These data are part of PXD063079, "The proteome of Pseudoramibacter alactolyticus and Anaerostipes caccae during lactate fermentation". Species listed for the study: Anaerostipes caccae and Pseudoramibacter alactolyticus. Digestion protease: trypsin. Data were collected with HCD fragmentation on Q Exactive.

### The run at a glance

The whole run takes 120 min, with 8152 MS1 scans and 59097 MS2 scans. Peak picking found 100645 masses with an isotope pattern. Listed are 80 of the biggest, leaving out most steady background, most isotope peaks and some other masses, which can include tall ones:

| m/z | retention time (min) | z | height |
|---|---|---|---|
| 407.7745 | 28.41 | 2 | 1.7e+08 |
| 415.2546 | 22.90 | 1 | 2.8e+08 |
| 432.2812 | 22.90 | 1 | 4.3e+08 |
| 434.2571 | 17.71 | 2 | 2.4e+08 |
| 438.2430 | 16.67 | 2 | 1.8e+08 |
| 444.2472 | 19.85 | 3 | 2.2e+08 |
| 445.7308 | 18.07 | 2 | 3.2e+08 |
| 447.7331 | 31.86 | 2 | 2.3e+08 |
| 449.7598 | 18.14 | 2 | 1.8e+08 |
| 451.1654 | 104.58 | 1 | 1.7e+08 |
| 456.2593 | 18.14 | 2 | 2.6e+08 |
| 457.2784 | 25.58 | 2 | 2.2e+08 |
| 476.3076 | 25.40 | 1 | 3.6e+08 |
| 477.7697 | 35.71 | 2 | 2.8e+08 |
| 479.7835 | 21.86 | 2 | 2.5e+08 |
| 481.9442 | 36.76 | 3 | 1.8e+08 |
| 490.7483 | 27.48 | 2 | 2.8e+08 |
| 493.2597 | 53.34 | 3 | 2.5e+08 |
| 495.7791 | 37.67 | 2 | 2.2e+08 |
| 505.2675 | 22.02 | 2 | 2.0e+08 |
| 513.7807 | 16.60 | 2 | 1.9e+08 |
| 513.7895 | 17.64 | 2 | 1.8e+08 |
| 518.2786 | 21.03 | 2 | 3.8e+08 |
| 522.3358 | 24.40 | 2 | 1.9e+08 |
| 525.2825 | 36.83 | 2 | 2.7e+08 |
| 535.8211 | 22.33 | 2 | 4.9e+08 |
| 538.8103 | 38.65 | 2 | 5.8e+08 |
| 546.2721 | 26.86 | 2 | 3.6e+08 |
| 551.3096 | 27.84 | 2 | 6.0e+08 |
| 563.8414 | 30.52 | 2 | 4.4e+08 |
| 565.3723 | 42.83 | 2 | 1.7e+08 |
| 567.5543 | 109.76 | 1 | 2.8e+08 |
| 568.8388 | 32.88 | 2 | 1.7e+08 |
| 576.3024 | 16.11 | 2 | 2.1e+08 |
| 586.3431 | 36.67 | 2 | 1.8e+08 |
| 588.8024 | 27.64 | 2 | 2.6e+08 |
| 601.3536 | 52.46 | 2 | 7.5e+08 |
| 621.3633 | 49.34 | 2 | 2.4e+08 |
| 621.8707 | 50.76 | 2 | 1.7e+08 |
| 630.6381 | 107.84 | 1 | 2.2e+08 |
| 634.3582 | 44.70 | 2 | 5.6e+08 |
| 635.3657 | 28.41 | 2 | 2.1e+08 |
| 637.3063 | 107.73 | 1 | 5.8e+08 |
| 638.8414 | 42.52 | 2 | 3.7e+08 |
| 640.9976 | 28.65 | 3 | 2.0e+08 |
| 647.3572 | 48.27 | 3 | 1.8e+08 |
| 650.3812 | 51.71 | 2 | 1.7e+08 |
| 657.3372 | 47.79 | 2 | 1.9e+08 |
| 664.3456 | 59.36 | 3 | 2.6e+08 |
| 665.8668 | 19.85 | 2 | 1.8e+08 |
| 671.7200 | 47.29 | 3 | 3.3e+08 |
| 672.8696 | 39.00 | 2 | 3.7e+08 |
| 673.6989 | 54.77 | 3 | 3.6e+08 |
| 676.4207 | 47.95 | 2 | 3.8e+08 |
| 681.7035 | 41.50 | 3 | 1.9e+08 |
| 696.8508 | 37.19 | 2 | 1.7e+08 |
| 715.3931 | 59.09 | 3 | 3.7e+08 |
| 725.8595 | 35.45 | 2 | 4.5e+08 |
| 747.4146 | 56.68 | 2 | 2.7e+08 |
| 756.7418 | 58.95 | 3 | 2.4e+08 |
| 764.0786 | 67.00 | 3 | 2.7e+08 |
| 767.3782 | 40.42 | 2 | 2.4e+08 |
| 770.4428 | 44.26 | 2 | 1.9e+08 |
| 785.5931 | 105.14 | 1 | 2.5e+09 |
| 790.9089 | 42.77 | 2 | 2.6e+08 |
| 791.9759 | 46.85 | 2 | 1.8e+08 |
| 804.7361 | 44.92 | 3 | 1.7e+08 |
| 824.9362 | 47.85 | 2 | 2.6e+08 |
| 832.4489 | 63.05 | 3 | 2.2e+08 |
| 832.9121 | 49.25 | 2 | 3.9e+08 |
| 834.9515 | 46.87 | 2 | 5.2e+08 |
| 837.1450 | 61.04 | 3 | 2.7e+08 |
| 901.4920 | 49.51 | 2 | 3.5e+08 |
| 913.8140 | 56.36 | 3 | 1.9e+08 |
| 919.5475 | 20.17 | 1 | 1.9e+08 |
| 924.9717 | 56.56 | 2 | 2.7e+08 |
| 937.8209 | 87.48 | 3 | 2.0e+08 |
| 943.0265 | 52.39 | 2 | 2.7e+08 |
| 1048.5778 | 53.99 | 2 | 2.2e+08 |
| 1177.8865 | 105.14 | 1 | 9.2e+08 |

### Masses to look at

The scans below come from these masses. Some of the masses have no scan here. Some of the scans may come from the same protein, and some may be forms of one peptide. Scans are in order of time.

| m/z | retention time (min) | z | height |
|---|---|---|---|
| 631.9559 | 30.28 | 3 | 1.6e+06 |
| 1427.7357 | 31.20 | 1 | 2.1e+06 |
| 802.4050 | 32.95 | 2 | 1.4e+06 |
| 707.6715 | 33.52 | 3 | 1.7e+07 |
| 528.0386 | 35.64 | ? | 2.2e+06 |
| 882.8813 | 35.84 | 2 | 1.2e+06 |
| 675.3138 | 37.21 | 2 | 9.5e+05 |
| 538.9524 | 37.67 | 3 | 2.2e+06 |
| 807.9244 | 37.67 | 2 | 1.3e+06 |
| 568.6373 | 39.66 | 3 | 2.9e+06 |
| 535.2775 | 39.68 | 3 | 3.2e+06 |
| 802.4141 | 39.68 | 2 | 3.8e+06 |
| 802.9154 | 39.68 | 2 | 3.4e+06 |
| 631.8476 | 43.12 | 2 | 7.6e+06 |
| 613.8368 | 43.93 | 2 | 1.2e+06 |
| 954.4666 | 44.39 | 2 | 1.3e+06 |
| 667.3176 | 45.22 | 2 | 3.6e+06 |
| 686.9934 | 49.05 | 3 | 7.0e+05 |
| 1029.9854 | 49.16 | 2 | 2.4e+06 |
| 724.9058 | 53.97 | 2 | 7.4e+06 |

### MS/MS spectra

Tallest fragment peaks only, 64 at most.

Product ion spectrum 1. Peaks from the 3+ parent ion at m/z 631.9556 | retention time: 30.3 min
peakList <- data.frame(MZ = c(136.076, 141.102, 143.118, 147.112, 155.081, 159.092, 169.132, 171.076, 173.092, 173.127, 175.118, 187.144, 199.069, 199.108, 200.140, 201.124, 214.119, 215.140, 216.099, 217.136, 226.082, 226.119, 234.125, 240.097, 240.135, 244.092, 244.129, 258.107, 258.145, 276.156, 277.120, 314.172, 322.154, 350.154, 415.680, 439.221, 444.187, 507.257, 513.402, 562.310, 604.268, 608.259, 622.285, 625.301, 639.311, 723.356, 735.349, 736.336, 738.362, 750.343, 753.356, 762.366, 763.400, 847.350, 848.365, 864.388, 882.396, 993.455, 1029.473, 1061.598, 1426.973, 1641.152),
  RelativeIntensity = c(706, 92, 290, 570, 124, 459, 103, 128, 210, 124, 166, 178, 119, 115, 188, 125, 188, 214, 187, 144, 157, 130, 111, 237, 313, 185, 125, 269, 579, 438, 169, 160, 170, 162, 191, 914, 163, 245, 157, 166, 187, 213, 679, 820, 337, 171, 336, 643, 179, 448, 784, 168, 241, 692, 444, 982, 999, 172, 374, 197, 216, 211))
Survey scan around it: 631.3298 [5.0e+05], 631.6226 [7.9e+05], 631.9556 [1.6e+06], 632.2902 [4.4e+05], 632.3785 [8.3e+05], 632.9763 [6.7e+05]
Possible identities:
1. KYNTDQNFEQWYEK selected as M+1 99%
Protein: ABC transporter, solute-binding protein (ANACAC_00440, B0MA66, Anaerostipes caccae)
Annotation:
882.396 y6
864.388 b7
439.221 y3
625.301 y4
753.356 y5
136.076 imm. Y
847.350 b7-NH3
622.285 b5
736.336 y5-NH3
258.145 y2-H2O
147.112 y1
159.092 imm. W
750.343 b6
276.156 y2
1029.473 y7
735.349 y5-H2O
258.107 int(EQ)
507.257 b4
240.097 int(EQ-H2O)
216.099 int(NT)
604.268 b5-H2O
244.092 int(DQ)
993.455 b8-H2O
277.120 int(FE)
444.187 int(EQW)

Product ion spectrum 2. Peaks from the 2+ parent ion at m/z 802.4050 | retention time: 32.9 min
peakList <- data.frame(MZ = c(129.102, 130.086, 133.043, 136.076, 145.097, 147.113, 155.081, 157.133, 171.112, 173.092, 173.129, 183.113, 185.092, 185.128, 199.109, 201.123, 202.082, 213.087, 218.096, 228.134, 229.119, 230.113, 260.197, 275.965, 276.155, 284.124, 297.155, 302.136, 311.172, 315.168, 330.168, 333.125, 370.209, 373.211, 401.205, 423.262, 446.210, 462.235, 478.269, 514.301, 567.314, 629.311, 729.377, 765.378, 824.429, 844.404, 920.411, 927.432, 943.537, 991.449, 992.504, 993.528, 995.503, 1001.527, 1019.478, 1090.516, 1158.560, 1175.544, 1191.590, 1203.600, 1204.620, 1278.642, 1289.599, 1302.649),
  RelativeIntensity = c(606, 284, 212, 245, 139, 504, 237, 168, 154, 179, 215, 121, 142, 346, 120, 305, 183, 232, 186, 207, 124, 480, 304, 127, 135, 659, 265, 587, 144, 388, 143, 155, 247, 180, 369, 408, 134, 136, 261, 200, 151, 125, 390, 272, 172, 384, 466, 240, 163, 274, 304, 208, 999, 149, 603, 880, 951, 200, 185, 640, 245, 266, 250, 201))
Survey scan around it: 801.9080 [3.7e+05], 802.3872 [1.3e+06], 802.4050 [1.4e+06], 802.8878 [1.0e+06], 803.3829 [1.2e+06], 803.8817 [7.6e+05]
Possible identities:
1. ATEVLAVNQTDWEK 99%
Protein: ABC transporter, solute-binding protein (ANACAC_00440, B0MA66, Anaerostipes caccae)
Annotation:
1090.516 y9
284.124 b3-H2O
1203.600 y10
129.102 y1-H2O
1019.478 y8
302.136 b3
147.113 y1
920.411 y7
401.205 b4
130.086 y1-NH3
155.081 b2-H2O
373.211 a4
173.092 b2
567.314 b6-H2O
330.168 int(TEV)
145.097 a2
462.235 y3
276.155 y2

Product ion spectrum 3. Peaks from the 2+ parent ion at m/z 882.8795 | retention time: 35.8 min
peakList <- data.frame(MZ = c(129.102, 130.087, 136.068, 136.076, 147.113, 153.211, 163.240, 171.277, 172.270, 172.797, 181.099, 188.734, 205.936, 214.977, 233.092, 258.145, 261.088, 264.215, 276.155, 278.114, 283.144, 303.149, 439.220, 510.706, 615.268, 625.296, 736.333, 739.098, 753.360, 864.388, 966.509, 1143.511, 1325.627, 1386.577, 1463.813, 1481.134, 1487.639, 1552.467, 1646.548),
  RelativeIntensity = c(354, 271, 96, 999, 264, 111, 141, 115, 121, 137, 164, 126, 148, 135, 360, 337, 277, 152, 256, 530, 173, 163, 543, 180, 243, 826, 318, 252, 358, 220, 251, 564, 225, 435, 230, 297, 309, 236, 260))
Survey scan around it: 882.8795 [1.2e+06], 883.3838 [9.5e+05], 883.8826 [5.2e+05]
Possible identities:
1. YNTDQNFEQWYEK 99%
Protein: ABC transporter, solute-binding protein (ANACAC_00440, B0MA66, Anaerostipes caccae)
Annotation:
136.076 imm. Y
625.296 y4
1143.511 y8
439.220 y3
278.114 b2
753.360 y5
129.102 y1-H2O
258.145 y2-H2O
736.333 y5-NH3
1487.639 y11
261.088 b2-NH3
130.087 y1-NH3
147.113 y1
276.155 y2
864.388 y6-H2O

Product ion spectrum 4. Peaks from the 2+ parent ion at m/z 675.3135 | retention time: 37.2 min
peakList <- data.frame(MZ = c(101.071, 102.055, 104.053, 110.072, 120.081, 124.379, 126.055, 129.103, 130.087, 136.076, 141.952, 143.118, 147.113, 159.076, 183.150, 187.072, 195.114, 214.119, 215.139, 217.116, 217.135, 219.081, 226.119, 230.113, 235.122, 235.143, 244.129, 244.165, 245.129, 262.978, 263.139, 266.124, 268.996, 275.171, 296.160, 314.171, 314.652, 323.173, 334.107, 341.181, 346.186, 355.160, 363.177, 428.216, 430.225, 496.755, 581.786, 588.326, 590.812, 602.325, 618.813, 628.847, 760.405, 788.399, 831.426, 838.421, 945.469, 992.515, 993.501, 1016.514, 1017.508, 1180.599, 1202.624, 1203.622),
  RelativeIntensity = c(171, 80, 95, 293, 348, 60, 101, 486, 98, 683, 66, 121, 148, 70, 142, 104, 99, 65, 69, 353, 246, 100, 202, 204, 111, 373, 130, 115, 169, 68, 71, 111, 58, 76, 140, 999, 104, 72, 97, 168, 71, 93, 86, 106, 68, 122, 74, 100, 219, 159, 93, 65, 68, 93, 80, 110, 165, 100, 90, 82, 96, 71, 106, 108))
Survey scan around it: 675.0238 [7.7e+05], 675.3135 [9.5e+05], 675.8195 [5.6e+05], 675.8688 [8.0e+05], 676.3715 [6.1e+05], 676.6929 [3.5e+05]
Possible identities:
1. DAM[Oxidation]ANYFFVGAK 99%
Protein: ABC transporter, solute-binding protein (ANACAC_00440, B0MA66, Anaerostipes caccae)
Annotation:
136.076 imm. Y
129.103 y1-H2O
120.081 imm. F
945.469 y8
147.113 y1
187.072 b2
130.087 y1-NH3
334.107 b3
104.053 imm. M
1016.514 y9
831.426 y7
275.171 y3
159.076 a2

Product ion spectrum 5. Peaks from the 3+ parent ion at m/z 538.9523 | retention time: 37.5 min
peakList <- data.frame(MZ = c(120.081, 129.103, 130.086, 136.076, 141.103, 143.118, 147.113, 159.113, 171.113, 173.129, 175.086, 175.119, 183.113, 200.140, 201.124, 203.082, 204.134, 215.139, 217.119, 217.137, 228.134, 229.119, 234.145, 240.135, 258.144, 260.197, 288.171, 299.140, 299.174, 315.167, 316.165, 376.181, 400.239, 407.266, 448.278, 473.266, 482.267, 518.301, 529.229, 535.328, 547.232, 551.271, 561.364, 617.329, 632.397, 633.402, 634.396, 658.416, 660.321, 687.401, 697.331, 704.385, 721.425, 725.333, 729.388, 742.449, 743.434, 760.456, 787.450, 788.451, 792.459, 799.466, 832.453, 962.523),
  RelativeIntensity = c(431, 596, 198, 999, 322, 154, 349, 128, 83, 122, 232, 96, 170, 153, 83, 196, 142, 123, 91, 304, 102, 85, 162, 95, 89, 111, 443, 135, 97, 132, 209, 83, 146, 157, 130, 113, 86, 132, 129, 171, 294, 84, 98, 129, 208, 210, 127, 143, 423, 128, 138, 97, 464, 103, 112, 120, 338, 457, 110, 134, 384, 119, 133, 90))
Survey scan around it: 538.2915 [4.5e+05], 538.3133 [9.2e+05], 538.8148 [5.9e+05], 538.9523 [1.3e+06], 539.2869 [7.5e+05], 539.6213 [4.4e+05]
Possible identities:
1. SSDKEIYASVQFLK 99%
Protein: ABC transporter, solute-binding protein (ANACAC_00440, B0MA66, Anaerostipes caccae)
Annotation:
136.076 imm. Y
129.103 y1-H2O
721.425 y6
120.081 imm. F
660.321 b6
792.459 y7
147.113 y1
547.232 b5
130.086 y1-NH3
535.328 y4
407.266 y3
204.134 y3++
518.301 y4-NH3
315.167 int(SVQ)
529.229 b5-H2O
634.396 y5
260.197 y2
240.135 int(ASV-H2O)
258.144 int(ASV)

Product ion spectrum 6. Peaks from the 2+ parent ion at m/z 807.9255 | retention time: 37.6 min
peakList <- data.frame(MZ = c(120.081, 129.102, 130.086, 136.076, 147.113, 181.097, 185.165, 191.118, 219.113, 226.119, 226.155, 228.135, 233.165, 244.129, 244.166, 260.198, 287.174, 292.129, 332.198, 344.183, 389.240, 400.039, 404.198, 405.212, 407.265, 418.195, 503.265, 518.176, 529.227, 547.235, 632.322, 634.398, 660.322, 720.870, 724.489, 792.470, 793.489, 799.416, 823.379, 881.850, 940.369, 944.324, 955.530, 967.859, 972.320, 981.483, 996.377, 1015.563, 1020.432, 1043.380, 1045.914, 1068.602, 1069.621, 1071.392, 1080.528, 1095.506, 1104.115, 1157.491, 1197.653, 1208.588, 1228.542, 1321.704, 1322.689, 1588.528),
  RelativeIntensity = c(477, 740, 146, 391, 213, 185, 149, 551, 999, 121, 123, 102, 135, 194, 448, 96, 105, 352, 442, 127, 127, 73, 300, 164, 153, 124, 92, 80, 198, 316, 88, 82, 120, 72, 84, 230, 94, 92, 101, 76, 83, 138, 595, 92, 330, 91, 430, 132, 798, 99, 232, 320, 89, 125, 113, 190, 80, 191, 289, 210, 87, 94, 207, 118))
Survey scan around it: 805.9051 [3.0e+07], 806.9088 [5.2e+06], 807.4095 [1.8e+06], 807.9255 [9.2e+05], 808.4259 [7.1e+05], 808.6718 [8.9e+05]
The same neutral mass as scan 5, in a different charge state and at about the same time. Recurring here: that scan's b5, b6, y1, y2, y3, y5 and y7.
Possible identities:
1. SSDKEIYASVQFLK 99%
Protein: ABC transporter, solute-binding protein (ANACAC_00440, B0MA66, Anaerostipes caccae)
Annotation:
129.102 y1-H2O
955.530 y8
120.081 imm. F
136.076 imm. Y
1068.602 y9
547.235 b5
1197.653 y10
792.470 y7
147.113 y1
1208.588 b11
529.227 b5-H2O
407.265 y3
130.086 y1-NH3
418.195 b4
660.322 b6
1080.528 b10
823.379 b7
260.198 y2
799.416 precursor-NH3++
634.398 y5

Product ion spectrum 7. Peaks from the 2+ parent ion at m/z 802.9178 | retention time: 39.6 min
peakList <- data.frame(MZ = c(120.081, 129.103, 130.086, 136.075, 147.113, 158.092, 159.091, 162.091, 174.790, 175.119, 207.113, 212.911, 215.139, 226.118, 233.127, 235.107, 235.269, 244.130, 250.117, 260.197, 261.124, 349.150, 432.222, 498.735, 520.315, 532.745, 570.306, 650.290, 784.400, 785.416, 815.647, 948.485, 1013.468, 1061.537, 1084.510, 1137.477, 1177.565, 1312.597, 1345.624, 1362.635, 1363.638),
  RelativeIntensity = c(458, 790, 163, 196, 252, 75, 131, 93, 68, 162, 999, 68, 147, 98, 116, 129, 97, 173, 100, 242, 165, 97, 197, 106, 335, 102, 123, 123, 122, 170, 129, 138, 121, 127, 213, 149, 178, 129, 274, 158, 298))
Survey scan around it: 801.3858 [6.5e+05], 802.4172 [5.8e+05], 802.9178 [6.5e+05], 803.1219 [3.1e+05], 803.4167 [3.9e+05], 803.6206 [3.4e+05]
Possible identities:
1. KLWDNYYTPYIK selected as M+1 90%
Protein: ABC transporter, solute-binding protein (ANACAC_00440, B0MA66, Anaerostipes caccae)
Annotation:
129.103 y1-H2O
520.315 y4
1363.638 y10 M+1
147.113 y1
260.197 y2
1084.510 b8
136.075 imm. Y
130.086 y1-NH3
1362.635 y10
159.091 imm. W
1061.537 y8

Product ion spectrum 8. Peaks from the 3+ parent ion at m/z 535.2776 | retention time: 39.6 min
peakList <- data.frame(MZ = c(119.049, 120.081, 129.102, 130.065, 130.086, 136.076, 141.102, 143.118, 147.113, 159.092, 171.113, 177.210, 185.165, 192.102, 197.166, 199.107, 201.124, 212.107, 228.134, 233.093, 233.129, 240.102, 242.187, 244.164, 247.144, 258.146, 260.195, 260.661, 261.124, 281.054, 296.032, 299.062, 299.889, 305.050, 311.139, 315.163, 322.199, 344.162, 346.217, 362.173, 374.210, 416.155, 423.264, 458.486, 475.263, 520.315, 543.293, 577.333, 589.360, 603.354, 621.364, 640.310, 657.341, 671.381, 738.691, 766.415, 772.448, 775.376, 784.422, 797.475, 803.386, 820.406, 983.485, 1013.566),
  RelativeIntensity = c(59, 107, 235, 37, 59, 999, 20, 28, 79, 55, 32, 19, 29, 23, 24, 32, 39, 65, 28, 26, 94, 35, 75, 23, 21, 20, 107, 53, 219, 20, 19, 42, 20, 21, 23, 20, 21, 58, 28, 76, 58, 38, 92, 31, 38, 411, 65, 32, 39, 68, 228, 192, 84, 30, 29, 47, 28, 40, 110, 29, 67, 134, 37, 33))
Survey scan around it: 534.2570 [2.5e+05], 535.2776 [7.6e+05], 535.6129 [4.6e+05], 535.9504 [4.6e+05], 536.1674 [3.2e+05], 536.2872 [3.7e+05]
Possible identities:
1. KLWDNYYTPYIK 99%
Protein: ABC transporter, solute-binding protein (ANACAC_00440, B0MA66, Anaerostipes caccae)
Annotation:
136.076 imm. Y
520.315 y4
129.102 y1-H2O
621.364 y5
261.124 int(PY)
640.310 b5-NH3
820.406 b6
784.422 y6
260.195 y2
233.129 int(PY-CO)
423.264 y3
657.341 b5
147.113 y1
362.173 int(YTP)
242.187 b2
603.354 y5-H2O
803.386 b6-NH3
543.293 b4
130.086 y1-NH3
344.162 int(YTP-H2O)
374.210 int(PYI)
159.092 imm. W
260.661 y4++
766.415 y6-H2O
416.155 int(WDN)
171.113 int(TP-CO)
199.107 int(TP)

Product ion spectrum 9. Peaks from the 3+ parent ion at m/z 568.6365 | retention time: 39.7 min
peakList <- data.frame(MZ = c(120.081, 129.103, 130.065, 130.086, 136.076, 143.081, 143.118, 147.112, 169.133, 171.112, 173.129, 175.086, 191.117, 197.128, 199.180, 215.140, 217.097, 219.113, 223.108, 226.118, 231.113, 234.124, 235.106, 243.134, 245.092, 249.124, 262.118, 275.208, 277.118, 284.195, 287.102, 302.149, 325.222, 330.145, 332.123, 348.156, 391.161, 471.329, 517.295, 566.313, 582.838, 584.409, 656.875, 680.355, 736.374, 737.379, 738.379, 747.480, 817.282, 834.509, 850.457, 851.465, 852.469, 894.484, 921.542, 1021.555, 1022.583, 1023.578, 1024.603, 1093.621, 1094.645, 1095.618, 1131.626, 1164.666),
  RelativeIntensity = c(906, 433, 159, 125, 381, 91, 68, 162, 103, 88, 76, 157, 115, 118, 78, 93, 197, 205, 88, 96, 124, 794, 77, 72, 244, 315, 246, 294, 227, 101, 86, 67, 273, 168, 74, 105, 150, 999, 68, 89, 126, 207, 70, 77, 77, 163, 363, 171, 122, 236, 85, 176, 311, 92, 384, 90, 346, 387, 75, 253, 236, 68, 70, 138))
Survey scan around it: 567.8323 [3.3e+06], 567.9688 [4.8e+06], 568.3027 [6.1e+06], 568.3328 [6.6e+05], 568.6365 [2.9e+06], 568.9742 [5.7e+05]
Possible identities:
1. NFEFAATSSYLPVKK selected as M+2 99%
Protein: ABC transporter, solute-binding protein (ANACAC_00440, B0MA66, Anaerostipes caccae)
Annotation:
471.329 y4
120.081 imm. F
234.124 a2
129.103 y1-H2O
1023.578 y9 M+1
921.542 y8
136.076 imm. Y
1022.583 y9
249.124 int(FE-CO)
275.208 y2
325.222 int(PVK)
1093.621 y10
262.118 b2
245.092 b2-NH3
834.509 y7
277.118 int(FE)
584.409 y5
219.113 int(FA)
747.480 y6
330.145 int(EFA-H2O)
147.112 y1
391.161 b3
1164.666 y11
582.838 y11++
130.086 y1-NH3
197.128 int(PV)
191.117 int(FA-CO)
348.156 int(EFA)
169.133 int(PV-CO)
284.195 y5-NH3++
143.081 int(AA)

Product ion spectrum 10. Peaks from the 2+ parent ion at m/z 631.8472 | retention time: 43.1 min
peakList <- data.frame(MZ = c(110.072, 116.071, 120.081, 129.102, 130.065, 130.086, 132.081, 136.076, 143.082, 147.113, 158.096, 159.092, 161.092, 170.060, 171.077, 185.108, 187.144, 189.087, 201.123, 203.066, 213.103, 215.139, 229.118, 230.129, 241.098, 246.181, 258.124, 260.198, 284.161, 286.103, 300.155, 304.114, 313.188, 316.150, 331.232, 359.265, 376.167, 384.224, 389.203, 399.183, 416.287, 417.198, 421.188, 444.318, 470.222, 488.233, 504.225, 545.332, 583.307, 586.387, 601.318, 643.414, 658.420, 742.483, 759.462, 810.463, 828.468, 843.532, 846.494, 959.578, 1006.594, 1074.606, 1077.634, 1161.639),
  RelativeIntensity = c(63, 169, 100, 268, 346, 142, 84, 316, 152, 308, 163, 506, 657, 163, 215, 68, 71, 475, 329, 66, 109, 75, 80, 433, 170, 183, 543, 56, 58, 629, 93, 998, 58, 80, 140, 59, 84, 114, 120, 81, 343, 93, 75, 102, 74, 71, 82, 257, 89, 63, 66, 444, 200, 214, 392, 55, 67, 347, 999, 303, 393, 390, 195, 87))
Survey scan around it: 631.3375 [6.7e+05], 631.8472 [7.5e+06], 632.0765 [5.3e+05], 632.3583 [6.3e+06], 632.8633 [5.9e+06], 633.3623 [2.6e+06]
Possible identities:
1. TSDLSTIEGLVK 99%
Protein: ABC transporter, solute-binding protein (ANACAC_00440, B0MA66, Anaerostipes caccae)
Annotation:
846.494 y8
304.114 b3
161.092 a2
286.103 b3-H2O
189.087 b2
759.462 y7
1074.606 y10
416.287 y4
201.123 int(LS)
147.113 y1
959.578 y9
129.102 y1-H2O
545.332 y5
171.077 b2-H2O
658.420 y6
246.181 y2
130.086 y1-NH3
389.203 a4
300.155 int(IEG)
417.198 b4
1161.639 y11
399.183 b4-H2O
316.150 int(SDL)
229.118 int(DL)
215.139 int(TI)
187.144 int(TI-CO)
203.066 int(SD)
359.265 y3
Probably mixed in: WAYTVGAAIAIK [z=2] - b2 258.124, y2 260.198, y3 331.232, b3 421.188, y4 444.318, y7 643.414, y8 742.483, y9 843.532, y10 1006.594, y11 1077.634

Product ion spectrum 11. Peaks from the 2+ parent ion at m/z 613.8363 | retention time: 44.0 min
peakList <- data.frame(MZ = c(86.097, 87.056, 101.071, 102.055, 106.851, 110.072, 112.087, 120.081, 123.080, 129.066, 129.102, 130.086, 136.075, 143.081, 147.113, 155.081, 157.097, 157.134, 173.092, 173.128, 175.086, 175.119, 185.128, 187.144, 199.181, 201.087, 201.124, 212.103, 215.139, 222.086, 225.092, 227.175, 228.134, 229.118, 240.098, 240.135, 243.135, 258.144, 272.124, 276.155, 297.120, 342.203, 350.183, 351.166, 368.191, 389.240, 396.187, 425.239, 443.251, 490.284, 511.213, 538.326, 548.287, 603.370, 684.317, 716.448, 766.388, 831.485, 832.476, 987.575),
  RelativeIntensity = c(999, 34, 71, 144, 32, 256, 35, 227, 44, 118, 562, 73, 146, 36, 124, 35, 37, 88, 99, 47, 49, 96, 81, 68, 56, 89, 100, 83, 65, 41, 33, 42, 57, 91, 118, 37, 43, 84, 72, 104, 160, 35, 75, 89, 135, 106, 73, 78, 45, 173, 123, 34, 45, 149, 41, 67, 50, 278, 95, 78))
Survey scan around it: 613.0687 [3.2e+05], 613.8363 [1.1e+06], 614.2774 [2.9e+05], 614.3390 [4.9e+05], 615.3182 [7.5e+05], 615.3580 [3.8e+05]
Possible identities:
1. [Gln->pyro-Glu]-QQGVDLLTIEK 99%
Protein: ABC transporter, solute-binding protein (ANACAC_00440, B0MA66, Anaerostipes caccae)
Annotation:
86.097 imm. L/I
129.102 y1-H2O
831.485 y7
490.284 y4
297.120 b3
603.370 y5
102.055 imm. E
368.191 a4
147.113 y1
511.213 b5
240.098 b2
389.240 y3
276.155 y2
201.124 int(DL-CO)
229.118 int(DL)
258.144 y2-H2O
212.103 a2
987.575 y9
130.086 y1-NH3
396.187 b4
272.124 int(GVD)
101.071 imm. Q
187.144 int(LT-CO)
716.448 y6
215.139 int(LT)
199.181 int(LL-CO)
443.251 int(DLLT)
243.135 int(IE)
227.175 int(LL)
222.086 b2-H2O
157.097 int(GV)
342.203 int(DLL)

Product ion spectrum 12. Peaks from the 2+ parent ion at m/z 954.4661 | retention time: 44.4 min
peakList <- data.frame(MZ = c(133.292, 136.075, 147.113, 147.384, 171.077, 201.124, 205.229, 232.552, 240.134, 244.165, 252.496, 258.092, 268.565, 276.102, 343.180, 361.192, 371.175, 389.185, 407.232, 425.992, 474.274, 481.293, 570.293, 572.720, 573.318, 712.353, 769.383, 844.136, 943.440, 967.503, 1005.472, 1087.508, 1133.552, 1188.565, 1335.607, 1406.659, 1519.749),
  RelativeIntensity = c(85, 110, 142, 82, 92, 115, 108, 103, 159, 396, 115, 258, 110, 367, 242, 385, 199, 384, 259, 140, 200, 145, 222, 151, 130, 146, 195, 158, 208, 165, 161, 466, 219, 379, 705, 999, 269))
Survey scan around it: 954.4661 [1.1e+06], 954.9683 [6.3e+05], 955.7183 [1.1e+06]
Possible identities:
1. MGSLIAFTGSSSGAAYYPK 99%
Protein: ABC transporter, solute-binding protein (ANACAC_00440, B0MA66, Anaerostipes caccae)
Annotation:
1406.659 y14
1335.607 y13
1087.508 y11
244.165 y2
361.192 a4
389.185 b4
1188.565 y12
276.102 b3
1519.749 y15
407.232 y3
258.092 b3-H2O
570.293 y4
943.440 y9
371.175 b4-H2O
769.383 y7
712.353 y6
147.113 y1
573.318 b6
201.124 int(SL)
136.075 imm. Y

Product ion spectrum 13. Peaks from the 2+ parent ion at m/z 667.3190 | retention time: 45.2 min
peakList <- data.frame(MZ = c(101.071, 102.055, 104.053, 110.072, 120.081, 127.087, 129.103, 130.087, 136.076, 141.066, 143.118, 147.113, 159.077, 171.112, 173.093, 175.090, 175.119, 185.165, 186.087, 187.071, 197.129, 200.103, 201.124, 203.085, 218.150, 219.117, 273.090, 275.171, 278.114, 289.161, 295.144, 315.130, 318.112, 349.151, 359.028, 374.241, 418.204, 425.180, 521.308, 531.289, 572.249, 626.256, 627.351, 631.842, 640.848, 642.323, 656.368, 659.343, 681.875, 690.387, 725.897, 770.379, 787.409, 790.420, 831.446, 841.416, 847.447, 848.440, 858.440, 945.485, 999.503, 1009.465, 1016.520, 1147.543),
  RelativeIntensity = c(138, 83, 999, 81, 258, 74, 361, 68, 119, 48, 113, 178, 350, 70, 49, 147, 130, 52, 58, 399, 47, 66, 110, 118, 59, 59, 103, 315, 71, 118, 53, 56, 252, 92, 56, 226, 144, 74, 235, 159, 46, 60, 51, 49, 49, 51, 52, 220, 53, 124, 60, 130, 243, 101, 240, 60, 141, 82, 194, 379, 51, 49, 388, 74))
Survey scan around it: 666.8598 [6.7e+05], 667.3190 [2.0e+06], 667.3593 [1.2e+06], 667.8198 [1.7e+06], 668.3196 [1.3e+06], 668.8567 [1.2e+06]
Relative to scan 4, the neutral mass is about 15.99 Da lighter. The peaks in common include that scan's b2, y1, y3, y8 and y9. Shifted by that mass: that scan's b3 to 318.112.
Possible identities:
1. DAMANYFFVGAK 99%
Protein: ABC transporter, solute-binding protein (ANACAC_00440, B0MA66, Anaerostipes caccae)
Annotation:
104.053 imm. M
187.071 b2
1016.520 y9
945.485 y8
129.103 y1-H2O
159.077 a2
275.171 y3
120.081 imm. F
318.112 b3
831.446 y7
521.308 y5
374.241 y4
147.113 y1
175.090 int(AM-CO)
136.076 imm. Y
203.085 int(AM)
201.124 y2-NH3
349.151 int(ANY)
425.180 int(NYF)
278.114 int(NY)
130.087 y1-NH3
218.150 y2
186.087 int(AN)
295.144 int(FF)
999.503 y9-NH3
572.249 int(NYFF)

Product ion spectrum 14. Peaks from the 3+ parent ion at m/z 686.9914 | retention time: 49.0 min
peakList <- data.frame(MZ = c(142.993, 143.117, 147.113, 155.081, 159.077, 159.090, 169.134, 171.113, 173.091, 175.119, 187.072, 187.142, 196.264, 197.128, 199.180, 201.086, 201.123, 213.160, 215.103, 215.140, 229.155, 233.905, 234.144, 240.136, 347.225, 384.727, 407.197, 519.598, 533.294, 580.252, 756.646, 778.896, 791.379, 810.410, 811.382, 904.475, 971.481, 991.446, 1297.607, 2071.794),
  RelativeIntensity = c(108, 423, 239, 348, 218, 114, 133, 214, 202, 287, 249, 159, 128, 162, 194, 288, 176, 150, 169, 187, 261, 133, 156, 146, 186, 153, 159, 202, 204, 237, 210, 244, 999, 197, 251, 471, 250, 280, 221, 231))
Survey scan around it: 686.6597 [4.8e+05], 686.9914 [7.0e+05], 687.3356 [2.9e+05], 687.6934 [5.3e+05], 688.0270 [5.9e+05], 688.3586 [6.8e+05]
Possible identities:
1. AEIGEYVDNYIEEGELSK selected as M+1 90%
Protein: ABC transporter, solute-binding protein (ANACAC_00440, B0MA66, Anaerostipes caccae)
Annotation:
791.379 y7
904.475 y8
201.086 b2
991.446 b9
147.113 y1
533.294 y5
173.091 a2
347.225 y3
234.144 y2

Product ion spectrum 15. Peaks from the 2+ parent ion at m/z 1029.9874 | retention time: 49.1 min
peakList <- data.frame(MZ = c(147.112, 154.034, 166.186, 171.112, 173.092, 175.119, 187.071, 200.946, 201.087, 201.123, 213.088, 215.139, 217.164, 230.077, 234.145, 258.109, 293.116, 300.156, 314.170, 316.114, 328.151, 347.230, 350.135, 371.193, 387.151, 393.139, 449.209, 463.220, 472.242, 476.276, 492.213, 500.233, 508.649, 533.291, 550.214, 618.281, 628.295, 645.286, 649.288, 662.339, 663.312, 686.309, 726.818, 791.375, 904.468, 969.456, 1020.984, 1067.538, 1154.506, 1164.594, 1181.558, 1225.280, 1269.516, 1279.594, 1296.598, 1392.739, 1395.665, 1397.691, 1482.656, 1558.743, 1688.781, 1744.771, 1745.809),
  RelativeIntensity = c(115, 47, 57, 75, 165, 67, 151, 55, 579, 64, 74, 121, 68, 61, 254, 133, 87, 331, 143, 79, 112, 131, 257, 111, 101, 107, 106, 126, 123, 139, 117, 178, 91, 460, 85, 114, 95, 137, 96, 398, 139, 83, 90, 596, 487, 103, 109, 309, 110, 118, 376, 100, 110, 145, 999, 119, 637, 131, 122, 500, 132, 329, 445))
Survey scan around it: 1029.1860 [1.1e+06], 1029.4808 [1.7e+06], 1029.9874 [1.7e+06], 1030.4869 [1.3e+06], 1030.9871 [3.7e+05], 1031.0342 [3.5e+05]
Possible identities:
1. AEIGEYVDNYIEEGELSK selected as M+1 99%
Protein: ABC transporter, solute-binding protein (ANACAC_00440, B0MA66, Anaerostipes caccae)
Annotation:
1296.598 y11
1395.665 y12
791.375 y7
201.087 b2
1558.743 y13
904.468 y8
533.291 y5
662.339 y6
1181.558 y10
300.156 int(EIG)
1744.771 y15
1067.538 y9
350.135 int(GEY)
234.145 y2
500.233 b5
173.092 a2
187.071 int(GE)
1279.594 y11-NH3
314.170 b3
476.276 y4
645.286 b6-H2O
347.230 y3
463.220 int(IGEY)
472.242 a5
492.213 int(YVDN)
147.112 y1
371.193 b4
1154.506 b10
1020.984 precursor-NH3++
393.139 int(DNY)
293.116 int(EY)
316.114 int(EEG)
171.112 int(IG)
201.123 int(LS)
230.077 int(DN)

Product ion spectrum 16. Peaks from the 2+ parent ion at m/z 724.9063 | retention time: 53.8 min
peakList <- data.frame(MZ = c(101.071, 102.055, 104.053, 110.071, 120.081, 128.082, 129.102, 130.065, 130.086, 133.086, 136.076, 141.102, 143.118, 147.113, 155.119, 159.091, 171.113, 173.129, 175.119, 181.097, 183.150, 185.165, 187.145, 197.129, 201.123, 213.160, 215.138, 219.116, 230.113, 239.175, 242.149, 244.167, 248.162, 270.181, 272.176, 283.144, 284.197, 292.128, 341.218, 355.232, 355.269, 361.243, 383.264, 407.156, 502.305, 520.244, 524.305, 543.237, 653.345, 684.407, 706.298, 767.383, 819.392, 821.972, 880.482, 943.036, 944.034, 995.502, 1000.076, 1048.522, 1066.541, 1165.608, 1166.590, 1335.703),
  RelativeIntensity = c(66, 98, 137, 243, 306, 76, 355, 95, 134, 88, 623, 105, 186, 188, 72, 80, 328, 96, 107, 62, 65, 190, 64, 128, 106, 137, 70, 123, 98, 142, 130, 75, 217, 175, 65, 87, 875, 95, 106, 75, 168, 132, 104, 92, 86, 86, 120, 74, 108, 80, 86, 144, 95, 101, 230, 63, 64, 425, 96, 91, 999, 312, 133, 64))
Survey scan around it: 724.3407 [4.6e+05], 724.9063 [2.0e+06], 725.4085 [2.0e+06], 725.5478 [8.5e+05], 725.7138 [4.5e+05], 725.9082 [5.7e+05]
Possible identities:
1. LGLVADLNEYLTK 99%
Protein: ABC transporter, solute-binding protein (ANACAC_00440, B0MA66, Anaerostipes caccae)
Annotation:
1066.541 y9
284.197 b3
136.076 imm. Y
995.502 y8
129.102 y1-H2O
171.113 b2
1165.608 y10
880.482 y7
248.162 y2
185.165 int(LV-CO)
147.113 y1
143.118 a2
270.181 int(GLV)
355.269 a4
767.383 y6
213.160 int(LV)
130.086 y1-NH3
361.243 y3
197.129 int(LT-H2O)
524.305 y4
653.345 y5
341.218 int(GLVA)
383.264 b4
102.055 imm. E
407.156 int(NEY)
1048.522 y9-H2O
215.138 int(LT)
187.145 int(LT-CO)
1335.703 y12

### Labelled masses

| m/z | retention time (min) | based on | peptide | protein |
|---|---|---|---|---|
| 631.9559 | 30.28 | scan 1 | KYNTDQNFEQWYEK selected as M+1 | ABC transporter, solute-binding protein (B0MA66) |
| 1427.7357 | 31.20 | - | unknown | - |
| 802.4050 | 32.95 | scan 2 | ATEVLAVNQTDWEK | ABC transporter, solute-binding protein (B0MA66) |
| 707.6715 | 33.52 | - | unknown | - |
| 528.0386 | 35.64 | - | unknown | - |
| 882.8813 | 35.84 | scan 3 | YNTDQNFEQWYEK | ABC transporter, solute-binding protein (B0MA66) |
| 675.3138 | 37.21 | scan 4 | DAM[Oxidation]ANYFFVGAK | ABC transporter, solute-binding protein (B0MA66) |
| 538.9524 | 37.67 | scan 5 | SSDKEIYASVQFLK | ABC transporter, solute-binding protein (B0MA66) |
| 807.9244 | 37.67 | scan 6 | SSDKEIYASVQFLK | ABC transporter, solute-binding protein (B0MA66) |
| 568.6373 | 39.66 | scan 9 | NFEFAATSSYLPVKK selected as M+2 | ABC transporter, solute-binding protein (B0MA66) |
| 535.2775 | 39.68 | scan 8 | KLWDNYYTPYIK | ABC transporter, solute-binding protein (B0MA66) |
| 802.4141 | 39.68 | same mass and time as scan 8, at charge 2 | KLWDNYYTPYIK | ABC transporter, solute-binding protein (B0MA66) |
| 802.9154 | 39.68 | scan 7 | KLWDNYYTPYIK selected as M+1 | ABC transporter, solute-binding protein (B0MA66) |
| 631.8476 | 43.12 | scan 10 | TSDLSTIEGLVK | ABC transporter, solute-binding protein (B0MA66) |
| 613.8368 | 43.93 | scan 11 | [Gln->pyro-Glu]-QQGVDLLTIEK | ABC transporter, solute-binding protein (B0MA66) |
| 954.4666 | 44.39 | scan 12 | MGSLIAFTGSSSGAAYYPK | ABC transporter, solute-binding protein (B0MA66) |
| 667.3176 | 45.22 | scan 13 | DAMANYFFVGAK | ABC transporter, solute-binding protein (B0MA66) |
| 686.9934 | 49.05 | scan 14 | AEIGEYVDNYIEEGELSK selected as M+1 | ABC transporter, solute-binding protein (B0MA66) |
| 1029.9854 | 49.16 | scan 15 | AEIGEYVDNYIEEGELSK selected as M+1 | ABC transporter, solute-binding protein (B0MA66) |
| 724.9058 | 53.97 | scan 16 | LGLVADLNEYLTK | ABC transporter, solute-binding protein (B0MA66) |

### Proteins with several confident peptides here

- Scans 1, 2, 3, 4, 5, 6, 7, 8, 9, 10, 11, 12, 13, 14, 15 and 16: 12 peptides of ABC transporter, solute-binding protein (ANACAC_00440, B0MA66, Anaerostipes caccae). These scans cover residues 129-159, 171-184, 193-204, 230-252, 266-277, 293-311, 352-365, 373-387 and 470-483 of its 493 residues.